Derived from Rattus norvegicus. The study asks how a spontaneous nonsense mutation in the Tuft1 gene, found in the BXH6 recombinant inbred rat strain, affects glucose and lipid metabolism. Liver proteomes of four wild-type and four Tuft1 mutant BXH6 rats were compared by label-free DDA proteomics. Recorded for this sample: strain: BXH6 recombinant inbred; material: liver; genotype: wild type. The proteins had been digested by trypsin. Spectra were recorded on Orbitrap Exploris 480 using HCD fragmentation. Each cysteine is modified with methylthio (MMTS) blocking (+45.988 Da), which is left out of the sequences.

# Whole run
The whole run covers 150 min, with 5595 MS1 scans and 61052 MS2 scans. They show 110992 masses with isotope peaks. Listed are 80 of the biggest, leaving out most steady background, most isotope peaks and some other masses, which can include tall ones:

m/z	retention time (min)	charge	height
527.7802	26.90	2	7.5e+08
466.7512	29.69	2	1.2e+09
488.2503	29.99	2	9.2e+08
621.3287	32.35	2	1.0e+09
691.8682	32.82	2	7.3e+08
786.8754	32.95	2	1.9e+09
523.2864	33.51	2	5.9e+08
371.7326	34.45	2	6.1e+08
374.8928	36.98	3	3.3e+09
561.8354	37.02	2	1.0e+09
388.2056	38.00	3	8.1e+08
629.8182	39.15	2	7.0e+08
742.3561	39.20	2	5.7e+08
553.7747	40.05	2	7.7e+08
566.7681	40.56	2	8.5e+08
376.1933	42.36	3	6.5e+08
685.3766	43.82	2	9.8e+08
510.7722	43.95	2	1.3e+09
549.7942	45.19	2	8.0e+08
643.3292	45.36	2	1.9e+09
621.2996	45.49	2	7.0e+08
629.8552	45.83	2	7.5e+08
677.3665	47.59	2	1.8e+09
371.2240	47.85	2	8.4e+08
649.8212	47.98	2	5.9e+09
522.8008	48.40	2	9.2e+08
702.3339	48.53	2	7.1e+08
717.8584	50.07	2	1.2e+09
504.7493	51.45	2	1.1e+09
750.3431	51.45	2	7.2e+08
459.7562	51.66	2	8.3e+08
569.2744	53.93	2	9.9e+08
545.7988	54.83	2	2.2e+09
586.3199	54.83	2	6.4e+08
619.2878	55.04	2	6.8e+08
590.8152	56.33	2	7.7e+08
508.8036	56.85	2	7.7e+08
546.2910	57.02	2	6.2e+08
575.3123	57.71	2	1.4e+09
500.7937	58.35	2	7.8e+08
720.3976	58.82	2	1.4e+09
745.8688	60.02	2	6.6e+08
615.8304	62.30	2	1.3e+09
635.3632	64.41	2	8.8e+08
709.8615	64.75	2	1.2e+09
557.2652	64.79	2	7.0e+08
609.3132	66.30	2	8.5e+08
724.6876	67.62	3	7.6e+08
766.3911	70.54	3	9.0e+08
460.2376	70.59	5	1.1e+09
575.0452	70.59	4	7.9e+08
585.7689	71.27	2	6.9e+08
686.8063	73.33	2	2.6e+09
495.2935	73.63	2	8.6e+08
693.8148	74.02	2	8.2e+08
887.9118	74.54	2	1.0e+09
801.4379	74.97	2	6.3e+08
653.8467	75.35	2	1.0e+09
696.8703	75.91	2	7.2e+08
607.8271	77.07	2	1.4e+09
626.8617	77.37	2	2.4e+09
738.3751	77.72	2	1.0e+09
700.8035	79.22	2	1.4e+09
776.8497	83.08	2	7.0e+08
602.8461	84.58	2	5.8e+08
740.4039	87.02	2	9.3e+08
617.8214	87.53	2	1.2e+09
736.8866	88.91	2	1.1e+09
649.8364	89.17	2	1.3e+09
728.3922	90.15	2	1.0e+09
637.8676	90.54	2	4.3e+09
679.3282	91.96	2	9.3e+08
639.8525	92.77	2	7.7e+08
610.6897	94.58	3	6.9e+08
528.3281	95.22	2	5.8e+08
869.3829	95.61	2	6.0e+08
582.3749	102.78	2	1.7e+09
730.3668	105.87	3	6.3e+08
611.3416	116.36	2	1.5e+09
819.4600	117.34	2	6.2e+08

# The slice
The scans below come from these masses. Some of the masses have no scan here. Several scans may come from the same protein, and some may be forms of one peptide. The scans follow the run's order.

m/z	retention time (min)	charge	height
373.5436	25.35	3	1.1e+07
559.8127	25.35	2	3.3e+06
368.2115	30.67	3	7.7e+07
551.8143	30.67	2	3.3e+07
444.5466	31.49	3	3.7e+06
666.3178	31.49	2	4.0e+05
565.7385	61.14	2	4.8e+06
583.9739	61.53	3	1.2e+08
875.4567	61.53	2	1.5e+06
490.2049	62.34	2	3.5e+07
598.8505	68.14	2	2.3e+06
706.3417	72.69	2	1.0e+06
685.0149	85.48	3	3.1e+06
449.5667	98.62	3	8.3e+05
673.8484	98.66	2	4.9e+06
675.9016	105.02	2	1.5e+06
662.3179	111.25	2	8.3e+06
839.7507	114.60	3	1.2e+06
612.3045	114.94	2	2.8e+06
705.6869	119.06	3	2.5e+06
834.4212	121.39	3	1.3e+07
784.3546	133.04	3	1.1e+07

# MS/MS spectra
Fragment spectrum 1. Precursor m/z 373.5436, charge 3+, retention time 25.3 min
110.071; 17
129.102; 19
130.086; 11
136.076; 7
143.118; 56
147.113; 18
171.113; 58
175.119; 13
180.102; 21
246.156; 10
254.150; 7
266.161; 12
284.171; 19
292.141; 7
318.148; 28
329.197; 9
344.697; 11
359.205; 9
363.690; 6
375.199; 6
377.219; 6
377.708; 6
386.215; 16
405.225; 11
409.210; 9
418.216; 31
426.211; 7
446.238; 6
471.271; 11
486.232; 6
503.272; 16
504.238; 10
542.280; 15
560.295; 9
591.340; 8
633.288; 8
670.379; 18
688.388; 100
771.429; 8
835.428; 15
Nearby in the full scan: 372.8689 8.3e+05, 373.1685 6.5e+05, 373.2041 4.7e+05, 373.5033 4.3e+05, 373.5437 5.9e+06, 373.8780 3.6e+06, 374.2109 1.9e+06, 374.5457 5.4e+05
Fragment assignments:
110.071 immonium H
129.102 y1-H2O
130.086 y1-NH3
143.118 a2
147.113 y1
171.113 b2
266.161 y2-H2O
284.171 y2
292.141 internal-PGH
318.148 internal-GIM(+15.99)
344.697 y6^2+
386.215 y7-CH4SO^2+
405.225 internal-PGHI
418.216 y7^2+
471.271 y9-CH4SO^2+
503.272 y9^2+
542.280 internal-PGHIH
591.340 y5
688.388 y6
771.429 y7-CH4SO
835.428 y7
Candidate: IGIM(+15.99)PGHIHK
Certainty: 99%
From: Succinate--CoA ligase [ADP/GDP-forming] subunit alpha, mitochondrial (Suclg1, P13086)

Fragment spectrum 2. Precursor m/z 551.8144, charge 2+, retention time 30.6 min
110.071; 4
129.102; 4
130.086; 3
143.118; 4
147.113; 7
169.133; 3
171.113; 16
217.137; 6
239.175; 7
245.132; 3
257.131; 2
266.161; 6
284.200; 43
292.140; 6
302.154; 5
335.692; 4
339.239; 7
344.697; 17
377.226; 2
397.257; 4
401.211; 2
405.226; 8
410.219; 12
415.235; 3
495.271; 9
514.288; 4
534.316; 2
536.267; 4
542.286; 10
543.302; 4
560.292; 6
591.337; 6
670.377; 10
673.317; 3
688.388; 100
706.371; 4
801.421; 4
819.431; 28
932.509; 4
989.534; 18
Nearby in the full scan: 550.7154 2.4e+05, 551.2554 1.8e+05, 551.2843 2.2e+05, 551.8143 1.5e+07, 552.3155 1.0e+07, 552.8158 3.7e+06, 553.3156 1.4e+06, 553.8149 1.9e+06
Compared with scan 1, this peptide measures about 15.99 Da lighter. Shared peaks include scan 1's b2, y1, y5, y6 and y6^2+. Shifted by that mass, divided by the ion's charge: that scan's y7 to 819.431, y7^2+ to 410.219, y9^2+ to 495.271.
Fragment assignments:
110.071 immonium H
129.102 y1-H2O
130.086 y1-NH3
143.118 a2
147.113 y1
171.113 b2
217.137 internal-IM-CO
245.132 internal-IM
266.161 y2-H2O
284.200 b3
292.140 internal-PGH
302.154 internal-GIM
344.697 y6^2+
397.257 y3
405.226 internal-PGHI
410.219 y7^2+
415.235 b4
495.271 y9^2+
534.316 y4
542.286 internal-PGHIH
543.302 parent-NH3^2+
591.337 y5
688.388 y6
706.371 b7
819.431 y7
932.509 y8
989.534 y9
Candidate: IGIMPGHIHK
Certainty: 99%
From: Succinate--CoA ligase [ADP/GDP-forming] subunit alpha, mitochondrial (Suclg1, P13086)

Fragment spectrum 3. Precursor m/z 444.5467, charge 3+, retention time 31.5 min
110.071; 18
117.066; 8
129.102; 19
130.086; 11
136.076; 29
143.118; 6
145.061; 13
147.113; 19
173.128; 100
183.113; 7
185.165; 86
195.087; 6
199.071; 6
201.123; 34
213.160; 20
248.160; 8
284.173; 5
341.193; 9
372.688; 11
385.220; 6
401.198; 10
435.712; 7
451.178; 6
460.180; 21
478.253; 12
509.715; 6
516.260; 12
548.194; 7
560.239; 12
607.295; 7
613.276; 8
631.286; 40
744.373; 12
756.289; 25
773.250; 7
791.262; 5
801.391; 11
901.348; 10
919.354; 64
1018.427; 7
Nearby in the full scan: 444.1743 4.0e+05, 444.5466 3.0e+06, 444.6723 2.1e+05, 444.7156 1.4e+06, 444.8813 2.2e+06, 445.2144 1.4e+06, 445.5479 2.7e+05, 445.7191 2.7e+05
Fragment assignments:
110.071 immonium H
129.102 y1-H2O
130.086 y1-NH3
136.076 immonium Y
147.113 y1
173.128 internal-VT-CO
183.113 internal-VT-H2O
185.165 a2
195.087 internal-HG
201.123 internal-VT
213.160 b2
284.173 y2
341.193 y3
451.178 y7-H2O^2+
460.180 y7^2+
478.253 y4
509.715 y8^2+
560.239 y9^2+
607.295 y5
756.289 y6
901.348 y7-H2O
919.354 y7
1018.427 y8
Candidate: LVTVYCEHGHK
Certainty: 99%
From: 2-oxoadipate dehydrogenase complex component E1 (Dhtkd1, Q4KLP0)

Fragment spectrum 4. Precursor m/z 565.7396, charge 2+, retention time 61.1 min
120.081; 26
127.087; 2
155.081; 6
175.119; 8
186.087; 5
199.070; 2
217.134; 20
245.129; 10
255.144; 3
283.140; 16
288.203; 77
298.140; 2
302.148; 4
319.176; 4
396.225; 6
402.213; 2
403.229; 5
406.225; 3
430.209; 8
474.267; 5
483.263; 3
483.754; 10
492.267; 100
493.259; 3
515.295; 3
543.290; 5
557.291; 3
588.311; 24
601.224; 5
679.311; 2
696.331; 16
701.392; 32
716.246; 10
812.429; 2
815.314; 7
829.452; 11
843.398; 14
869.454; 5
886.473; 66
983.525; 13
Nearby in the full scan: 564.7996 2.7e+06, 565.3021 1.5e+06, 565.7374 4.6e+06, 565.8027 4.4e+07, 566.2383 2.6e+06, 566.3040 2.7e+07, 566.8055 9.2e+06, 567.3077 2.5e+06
Fragment assignments:
175.119 y1
199.070 b2-H2O
298.140 b3-H2O
601.224 y4
716.246 y5
815.314 y6
Candidate: ESVVDYCNR
Certainty: 90%
From: Translocation protein SEC62 (Sec62, Q7TP42)
Likely also present: FPGQLNADLR [z=2] - b2 245.129, y2 288.203, b3 302.148, y3 403.229, b4 430.209, y4 474.267, b5 543.290, y5 588.311, y6 701.392, y7 829.452, b8 843.398, y8 886.473, y9 983.525

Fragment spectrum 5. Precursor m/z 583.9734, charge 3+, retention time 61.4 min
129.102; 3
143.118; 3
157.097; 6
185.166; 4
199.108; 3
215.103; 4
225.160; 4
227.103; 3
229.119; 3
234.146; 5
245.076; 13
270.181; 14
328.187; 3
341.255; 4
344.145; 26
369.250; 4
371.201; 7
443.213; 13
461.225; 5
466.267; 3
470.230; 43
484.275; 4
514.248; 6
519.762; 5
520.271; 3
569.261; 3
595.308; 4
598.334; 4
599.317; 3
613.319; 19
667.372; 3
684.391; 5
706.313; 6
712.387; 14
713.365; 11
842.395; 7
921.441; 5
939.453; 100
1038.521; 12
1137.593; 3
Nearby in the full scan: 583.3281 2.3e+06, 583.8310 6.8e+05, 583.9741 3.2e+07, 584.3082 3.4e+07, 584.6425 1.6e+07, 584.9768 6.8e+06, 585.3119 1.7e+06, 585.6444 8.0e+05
Fragment assignments:
129.102 a2
157.097 b2
199.108 internal-PE-CO
215.103 internal-VD
227.103 internal-PE
229.119 internal-EV
234.146 y2
245.076 internal-DE
270.181 b3
328.187 internal-LVD
341.255 a4
344.145 internal-VDE
369.250 b4
371.201 y3
443.213 internal-VDEV
461.225 y8-H2O^2+
466.267 b5-H2O
470.230 y8^2+
484.275 b5
519.762 y9^2+
595.308 b6-H2O
598.334 y5
613.319 b6
684.391 a7
706.313 internal-PEDQVH
712.387 b7
713.365 y6
842.395 y7
921.441 y8-H2O
939.453 y8
1038.521 y9
1137.593 y10
Candidate: VGLVDEVVPEDQVHSK
Certainty: 99%
From: Enoyl-CoA delta isomerase 1, mitochondrial (Eci1, P23965)

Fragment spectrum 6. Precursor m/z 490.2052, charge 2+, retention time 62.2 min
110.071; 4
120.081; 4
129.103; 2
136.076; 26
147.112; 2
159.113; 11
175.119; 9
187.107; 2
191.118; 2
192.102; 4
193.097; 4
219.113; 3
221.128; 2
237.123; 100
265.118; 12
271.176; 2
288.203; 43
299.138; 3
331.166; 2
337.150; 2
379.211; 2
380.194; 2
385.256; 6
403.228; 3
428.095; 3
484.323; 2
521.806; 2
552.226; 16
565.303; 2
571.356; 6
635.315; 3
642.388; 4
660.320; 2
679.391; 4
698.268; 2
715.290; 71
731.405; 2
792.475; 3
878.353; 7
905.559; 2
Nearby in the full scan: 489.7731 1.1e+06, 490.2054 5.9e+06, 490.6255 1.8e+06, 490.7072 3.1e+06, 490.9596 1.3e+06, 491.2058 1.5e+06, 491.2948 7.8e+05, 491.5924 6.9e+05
Fragment assignments:
136.076 immonium Y
175.119 y1
237.123 a2
265.118 b2
271.176 y2-NH3
288.203 y2
403.228 y3
428.095 internal-YCD
552.226 y4
698.268 y5-NH3
715.290 y5
878.353 y6
Candidate: TYYCDLR
Certainty: 99%
From: Mitochondrial carrier 2 (Mtch2, A0A8I6AK45)

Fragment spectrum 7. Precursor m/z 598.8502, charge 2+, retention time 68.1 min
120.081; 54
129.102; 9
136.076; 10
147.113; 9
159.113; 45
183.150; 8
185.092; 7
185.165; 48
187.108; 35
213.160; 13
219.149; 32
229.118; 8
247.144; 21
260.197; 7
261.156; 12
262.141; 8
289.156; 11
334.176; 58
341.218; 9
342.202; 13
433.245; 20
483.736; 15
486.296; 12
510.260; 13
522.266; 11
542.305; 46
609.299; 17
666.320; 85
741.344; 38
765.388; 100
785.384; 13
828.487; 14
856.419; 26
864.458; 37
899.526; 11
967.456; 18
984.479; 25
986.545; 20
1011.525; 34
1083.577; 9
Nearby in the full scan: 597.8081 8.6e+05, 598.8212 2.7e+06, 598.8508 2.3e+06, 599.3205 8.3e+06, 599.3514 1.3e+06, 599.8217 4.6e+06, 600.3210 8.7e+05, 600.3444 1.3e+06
Fragment assignments:
129.102 y1-H2O
147.113 y1
183.150 a2
260.197 y2
486.296 y4
542.305 y11^2+
828.487 y8
899.526 y9
986.545 y10
Candidate: IPSASAALPELK
Certainty: 90%
From: Nicotinamide-nucleotide adenylyltransferase (Nmnat3, F7F588)
Likely also present: LVQAFQFTDK [z=2] - b2 213.160, y2 262.141, b3 341.218, y4 510.260, y6 785.384, y7 856.419, y8 984.479

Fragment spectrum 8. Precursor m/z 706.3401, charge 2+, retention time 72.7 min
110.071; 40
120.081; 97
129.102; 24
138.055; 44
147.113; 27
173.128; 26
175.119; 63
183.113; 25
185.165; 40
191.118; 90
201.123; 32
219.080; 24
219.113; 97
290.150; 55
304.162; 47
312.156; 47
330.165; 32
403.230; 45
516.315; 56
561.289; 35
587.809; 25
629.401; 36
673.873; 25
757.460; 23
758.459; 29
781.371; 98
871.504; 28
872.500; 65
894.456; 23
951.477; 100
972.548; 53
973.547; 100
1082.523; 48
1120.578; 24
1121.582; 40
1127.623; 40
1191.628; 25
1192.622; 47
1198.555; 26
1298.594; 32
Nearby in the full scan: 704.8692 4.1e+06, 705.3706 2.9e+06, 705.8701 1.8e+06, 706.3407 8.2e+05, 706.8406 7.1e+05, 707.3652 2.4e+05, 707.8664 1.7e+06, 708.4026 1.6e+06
Fragment assignments:
129.102 y1-H2O
147.113 y1
173.128 a2
183.113 b2-H2O
201.123 b2
312.156 b3-H2O
330.165 b3
561.289 y5
781.371 y7
894.456 y8
951.477 y9
1082.523 y10
1298.594 y12
Candidate: LSEMGLGYADIDK
Certainty: 99%
From: Succinyl-CoA:glutarate CoA-transferase (Sugct, Q68FU4)
Likely also present: AFAM(+15.99)TNQILVER [z=2] - y1 175.119, b2 219.113, b3 290.150, y2 304.162, y3 403.230, y4 516.315, y5 629.401, y6 757.460, y7 871.504, y8 972.548

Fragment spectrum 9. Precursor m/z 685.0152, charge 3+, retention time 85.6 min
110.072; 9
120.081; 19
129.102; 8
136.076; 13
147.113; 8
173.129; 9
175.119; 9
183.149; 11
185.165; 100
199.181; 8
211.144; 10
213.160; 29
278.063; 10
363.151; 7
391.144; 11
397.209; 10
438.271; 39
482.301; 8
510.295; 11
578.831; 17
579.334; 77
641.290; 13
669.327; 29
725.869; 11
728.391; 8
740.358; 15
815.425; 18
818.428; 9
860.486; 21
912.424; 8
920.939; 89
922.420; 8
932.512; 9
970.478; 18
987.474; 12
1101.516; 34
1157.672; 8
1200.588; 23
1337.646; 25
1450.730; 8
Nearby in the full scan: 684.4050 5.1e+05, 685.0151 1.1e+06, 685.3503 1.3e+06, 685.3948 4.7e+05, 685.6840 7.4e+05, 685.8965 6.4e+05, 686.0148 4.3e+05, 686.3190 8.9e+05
Fragment assignments:
110.072 immonium H
175.119 y1
185.165 a2
213.160 b2
278.063 internal-GCA
669.327 y12^2+
725.869 y13^2+
728.391 y6
815.425 y7
912.424 y17-NH3^2+
920.939 y17^2+
970.478 y18^2+
987.474 y9
1101.516 y10
1200.588 y11
1337.646 y12
1450.730 y13
Candidate: LVGCAIIHVNGDSPEEVVR
Certainty: 99%
From: 2-oxoadipate dehydrogenase complex component E1 (Dhtkd1, Q4KLP0)
Likely also present: APLDIPIPDPPPK [z=2] - y1 147.113, b4 397.209, y4 438.271, b5 510.295, y8 860.486, b9 932.512

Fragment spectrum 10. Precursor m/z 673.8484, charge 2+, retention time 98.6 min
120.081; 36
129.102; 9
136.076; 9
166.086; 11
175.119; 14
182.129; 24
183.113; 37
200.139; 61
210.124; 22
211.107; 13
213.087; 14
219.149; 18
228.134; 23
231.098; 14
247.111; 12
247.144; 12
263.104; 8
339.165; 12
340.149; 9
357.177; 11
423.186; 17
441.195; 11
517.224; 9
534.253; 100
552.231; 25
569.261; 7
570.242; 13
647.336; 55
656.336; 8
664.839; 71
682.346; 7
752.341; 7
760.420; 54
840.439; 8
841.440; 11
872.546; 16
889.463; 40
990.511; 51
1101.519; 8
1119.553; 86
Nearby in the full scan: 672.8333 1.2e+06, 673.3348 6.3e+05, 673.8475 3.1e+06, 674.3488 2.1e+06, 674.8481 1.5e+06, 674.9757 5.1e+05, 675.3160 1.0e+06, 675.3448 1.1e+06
Fragment assignments:
175.119 y1
200.139 a2
210.124 b2-H2O
211.107 b2-NH3
213.087 internal-ET-H2O
228.134 b2
231.098 internal-ET
339.165 b3-H2O
340.149 b3-NH3
357.177 b3
441.195 b4-NH3
517.224 y4-NH3
534.253 y4
569.261 b5-H2O
570.242 b5-NH3
647.336 y5
664.839 parent-H2O^2+
682.346 b6-H2O
760.420 y6
889.463 y7
990.511 y8
1119.553 y9
Candidate: QVETELLPCLR
Certainty: 99%
From: Aflatoxin B1 aldehyde reductase member 2 (Akr7a2, Q8CG45)

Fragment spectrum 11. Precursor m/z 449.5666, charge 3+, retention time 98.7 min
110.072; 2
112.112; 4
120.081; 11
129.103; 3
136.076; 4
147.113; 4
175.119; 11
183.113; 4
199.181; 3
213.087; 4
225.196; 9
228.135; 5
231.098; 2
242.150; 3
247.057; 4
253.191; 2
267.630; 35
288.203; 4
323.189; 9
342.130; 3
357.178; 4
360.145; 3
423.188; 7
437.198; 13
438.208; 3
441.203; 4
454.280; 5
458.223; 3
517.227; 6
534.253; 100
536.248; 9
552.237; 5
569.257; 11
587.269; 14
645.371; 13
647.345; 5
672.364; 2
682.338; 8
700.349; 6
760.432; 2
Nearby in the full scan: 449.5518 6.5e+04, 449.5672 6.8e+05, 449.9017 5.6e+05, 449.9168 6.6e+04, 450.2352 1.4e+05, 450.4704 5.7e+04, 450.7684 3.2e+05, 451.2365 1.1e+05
The same neutral mass as scan 10, at another charge and at about the same time. Shared peaks include scan 10's b2, b3, y1, y4, y5 and y6.
Fragment assignments:
175.119 y1
213.087 internal-ET-H2O
228.135 b2
231.098 internal-ET
247.057 internal-PC
267.630 y4^2+
288.203 y2
357.178 b3
437.198 y3
441.203 b4-NH3
458.223 b4
517.227 y4-NH3
534.253 y4
569.257 b5-H2O
587.269 b5
647.345 y5
682.338 b6-H2O
700.349 b6
760.432 y6
Candidate: QVETELLPCLR
Certainty: 99%
From: Aflatoxin B1 aldehyde reductase member 2 (Akr7a2, Q8CG45)

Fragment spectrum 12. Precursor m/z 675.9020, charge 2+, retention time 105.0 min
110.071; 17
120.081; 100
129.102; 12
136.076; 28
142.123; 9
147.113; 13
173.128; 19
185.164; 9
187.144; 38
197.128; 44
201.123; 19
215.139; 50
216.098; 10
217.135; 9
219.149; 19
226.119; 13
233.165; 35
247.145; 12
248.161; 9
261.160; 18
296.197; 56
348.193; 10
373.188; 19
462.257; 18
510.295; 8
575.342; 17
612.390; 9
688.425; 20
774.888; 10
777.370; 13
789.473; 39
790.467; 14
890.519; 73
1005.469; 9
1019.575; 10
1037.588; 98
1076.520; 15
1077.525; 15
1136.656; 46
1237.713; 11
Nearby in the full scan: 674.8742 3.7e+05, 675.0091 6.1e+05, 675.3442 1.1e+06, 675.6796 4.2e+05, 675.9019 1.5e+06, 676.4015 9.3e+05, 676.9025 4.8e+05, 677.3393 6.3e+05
Fragment assignments:
120.081 immonium F
129.102 y1-H2O
147.113 y1
173.128 internal-TV-CO
187.144 a2
197.128 b2-H2O
201.123 internal-TV
215.139 b2
219.149 internal-VF-CO
247.145 internal-VF
248.161 y2
296.197 b3-H2O
348.193 internal-TVF
462.257 y4
510.295 y9-H2O^2+
575.342 y5
688.425 y6
789.473 y7
890.519 y8
1019.575 y9-H2O
1037.588 y9
1136.656 y10
1237.713 y11
Candidate: LTVFTTLIDVTK
Certainty: 99%
From: Acid ceramidase (Asah1, Q6P7S1)

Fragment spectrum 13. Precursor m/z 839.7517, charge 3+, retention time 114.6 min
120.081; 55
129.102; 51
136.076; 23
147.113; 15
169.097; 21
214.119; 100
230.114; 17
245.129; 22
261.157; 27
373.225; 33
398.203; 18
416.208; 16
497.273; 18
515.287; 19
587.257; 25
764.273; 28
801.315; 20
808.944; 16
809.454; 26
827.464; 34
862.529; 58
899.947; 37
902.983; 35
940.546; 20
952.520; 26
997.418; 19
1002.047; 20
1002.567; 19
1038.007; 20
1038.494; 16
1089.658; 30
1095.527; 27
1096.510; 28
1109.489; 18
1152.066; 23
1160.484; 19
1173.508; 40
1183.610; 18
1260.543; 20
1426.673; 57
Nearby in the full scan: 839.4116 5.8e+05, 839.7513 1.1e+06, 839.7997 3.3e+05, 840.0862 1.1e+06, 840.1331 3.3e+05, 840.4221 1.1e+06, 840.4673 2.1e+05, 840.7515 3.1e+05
Fragment assignments:
129.102 y1-H2O
136.076 immonium Y
147.113 y1
587.257 y10^2+
764.273 y6
809.454 b9-H2O
827.464 b9
940.546 b10
1173.508 y10
1260.543 y11
Candidate: ISALQSAGVIVSMSPAQLGTCM(+15.99)YK
Certainty: 90%
From: Succinate--CoA ligase [ADP/GDP-forming] subunit alpha, mitochondrial (Suclg1, P13086)

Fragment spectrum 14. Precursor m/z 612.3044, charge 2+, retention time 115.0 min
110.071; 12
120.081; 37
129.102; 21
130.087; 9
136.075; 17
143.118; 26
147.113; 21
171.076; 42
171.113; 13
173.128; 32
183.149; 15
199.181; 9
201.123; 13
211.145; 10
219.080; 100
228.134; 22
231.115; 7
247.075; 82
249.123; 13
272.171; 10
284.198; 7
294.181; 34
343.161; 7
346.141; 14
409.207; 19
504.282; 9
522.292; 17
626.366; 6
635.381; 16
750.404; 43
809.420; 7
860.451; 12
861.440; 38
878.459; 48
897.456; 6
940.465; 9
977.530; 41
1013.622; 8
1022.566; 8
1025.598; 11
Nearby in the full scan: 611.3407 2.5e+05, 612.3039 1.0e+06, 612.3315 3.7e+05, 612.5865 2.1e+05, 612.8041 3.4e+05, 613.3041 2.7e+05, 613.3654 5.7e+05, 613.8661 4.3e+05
Fragment assignments:
120.081 immonium F
129.102 y1-H2O
130.087 y1-NH3
147.113 y1
219.080 a2
228.134 internal-VQ
231.115 internal-MV
247.075 b2
294.181 y2
343.161 internal-VQD
346.141 b3
409.207 y3
504.282 y4-H2O
522.292 y4
635.381 y5
750.404 y6
860.451 y7-H2O
861.440 y7-NH3
878.459 y7
977.530 y8
Candidate: DMVQDLLDFK
Certainty: 99%
From: Cullin-4A (Cul4a, B2RYJ3)

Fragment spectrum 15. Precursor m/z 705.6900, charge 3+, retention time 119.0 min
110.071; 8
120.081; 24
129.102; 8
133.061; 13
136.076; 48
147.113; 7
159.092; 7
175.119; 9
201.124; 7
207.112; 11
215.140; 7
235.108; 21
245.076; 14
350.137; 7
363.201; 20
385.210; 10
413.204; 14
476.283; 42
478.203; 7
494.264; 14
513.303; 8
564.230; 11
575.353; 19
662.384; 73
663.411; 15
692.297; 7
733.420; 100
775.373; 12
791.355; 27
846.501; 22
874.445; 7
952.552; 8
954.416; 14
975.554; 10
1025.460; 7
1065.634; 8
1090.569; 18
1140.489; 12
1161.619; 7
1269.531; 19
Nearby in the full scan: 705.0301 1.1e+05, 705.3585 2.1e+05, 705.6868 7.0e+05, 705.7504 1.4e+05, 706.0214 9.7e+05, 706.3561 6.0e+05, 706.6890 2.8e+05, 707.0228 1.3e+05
Fragment assignments:
136.076 immonium Y
175.119 y1
207.112 a2
215.140 internal-LT
235.108 b2
245.076 internal-DE
350.137 internal-YAD
363.201 y3
476.283 y4
564.230 b5
575.353 y5
662.384 y6
733.420 y7
791.355 b7
846.501 y8
954.416 b8
975.554 y9
1025.460 b9
1090.569 y10
1140.489 b10
1161.619 y11
1269.531 b11
Candidate: YAVDDVQYADEIASVLTSR
Certainty: 90%
From: Xaa-Pro dipeptidase (Pepd, Q5I0D7)

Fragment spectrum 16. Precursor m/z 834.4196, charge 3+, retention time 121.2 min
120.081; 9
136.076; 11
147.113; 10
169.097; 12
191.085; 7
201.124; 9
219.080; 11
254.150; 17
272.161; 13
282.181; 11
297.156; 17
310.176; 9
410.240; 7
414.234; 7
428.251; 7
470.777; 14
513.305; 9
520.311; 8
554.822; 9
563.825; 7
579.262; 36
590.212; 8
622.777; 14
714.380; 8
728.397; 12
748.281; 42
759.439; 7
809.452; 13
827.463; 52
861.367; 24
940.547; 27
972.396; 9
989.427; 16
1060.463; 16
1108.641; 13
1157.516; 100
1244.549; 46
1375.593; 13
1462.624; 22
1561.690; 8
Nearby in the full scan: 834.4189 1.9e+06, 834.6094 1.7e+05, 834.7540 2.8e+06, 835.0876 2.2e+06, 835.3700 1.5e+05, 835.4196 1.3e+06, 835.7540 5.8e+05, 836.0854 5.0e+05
Against scan 13, this peptide measures about 16.00 Da lighter. Shared peaks include scan 13's b9, b10 and y1. Shifted by that mass, divided by the ion's charge: scan 13's y6 to 748.281, y10 to 1157.516, y10^2+ to 579.262, y11 to 1244.549.
Fragment assignments:
136.076 immonium Y
147.113 y1
169.097 internal-PA
191.085 internal-SM-CO
201.124 b2
219.080 internal-SM
254.150 b3-H2O
272.161 b3
297.156 internal-PAQ
310.176 y2
410.240 internal-PAQL
513.305 b5
579.262 y10^2+
590.212 y4
622.777 y11^2+
728.397 b8
748.281 y6
809.452 b9-H2O
827.463 b9
861.367 y7
940.547 b10
972.396 y8-NH3
989.427 y8
1060.463 y9
1108.641 b12-H2O
1157.516 y10
1244.549 y11
1375.593 y12
1462.624 y13
1561.690 y14
Candidate: ISALQSAGVIVSMSPAQLGTCMYK
Certainty: 99%
From: Succinate--CoA ligase [ADP/GDP-forming] subunit alpha, mitochondrial (Suclg1, P13086)

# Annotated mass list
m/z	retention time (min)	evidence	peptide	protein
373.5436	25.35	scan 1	IGIM(+15.99)PGHIHK	Suclg1
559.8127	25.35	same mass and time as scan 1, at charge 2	IGIM(+15.99)PGHIHK	Suclg1
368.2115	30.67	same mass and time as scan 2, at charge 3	IGIMPGHIHK	Suclg1
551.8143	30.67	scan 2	IGIMPGHIHK	Suclg1
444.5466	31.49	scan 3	LVTVYCEHGHK	Dhtkd1
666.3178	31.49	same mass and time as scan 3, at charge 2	LVTVYCEHGHK	Dhtkd1
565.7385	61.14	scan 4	ESVVDYCNR	Sec62
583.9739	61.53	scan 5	VGLVDEVVPEDQVHSK	Eci1
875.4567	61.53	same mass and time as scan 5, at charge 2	VGLVDEVVPEDQVHSK	Eci1
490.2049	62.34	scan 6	TYYCDLR	Mtch2
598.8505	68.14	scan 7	IPSASAALPELK	Nmnat3
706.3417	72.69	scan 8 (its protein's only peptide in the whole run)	LSEMGLGYADIDK	Sugct (rests on one peptide)
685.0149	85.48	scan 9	LVGCAIIHVNGDSPEEVVR	Dhtkd1
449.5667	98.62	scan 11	QVETELLPCLR	Akr7a2
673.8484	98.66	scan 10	QVETELLPCLR	Akr7a2
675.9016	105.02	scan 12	LTVFTTLIDVTK	Asah1
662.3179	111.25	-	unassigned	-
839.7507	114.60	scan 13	ISALQSAGVIVSMSPAQLGTCM(+15.99)YK	Suclg1
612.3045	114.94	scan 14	DMVQDLLDFK	Cul4a
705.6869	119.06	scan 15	YAVDDVQYADEIASVLTSR	Pepd
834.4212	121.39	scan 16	ISALQSAGVIVSMSPAQLGTCMYK	Suclg1
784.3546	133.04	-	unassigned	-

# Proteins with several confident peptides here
- Scans 1, 2, 13 and 16: 2 peptides of Succinate--CoA ligase [ADP/GDP-forming] subunit alpha, mitochondrial (Suclg1, P13086). These scans cover residues 183-192 and 315-338 of its 346 residues.
- Scans 3 and 9: 2 peptides of 2-oxoadipate dehydrogenase complex component E1 (Dhtkd1, Q4KLP0). These scans cover residues 59-69 and 389-407 of its 920 residues.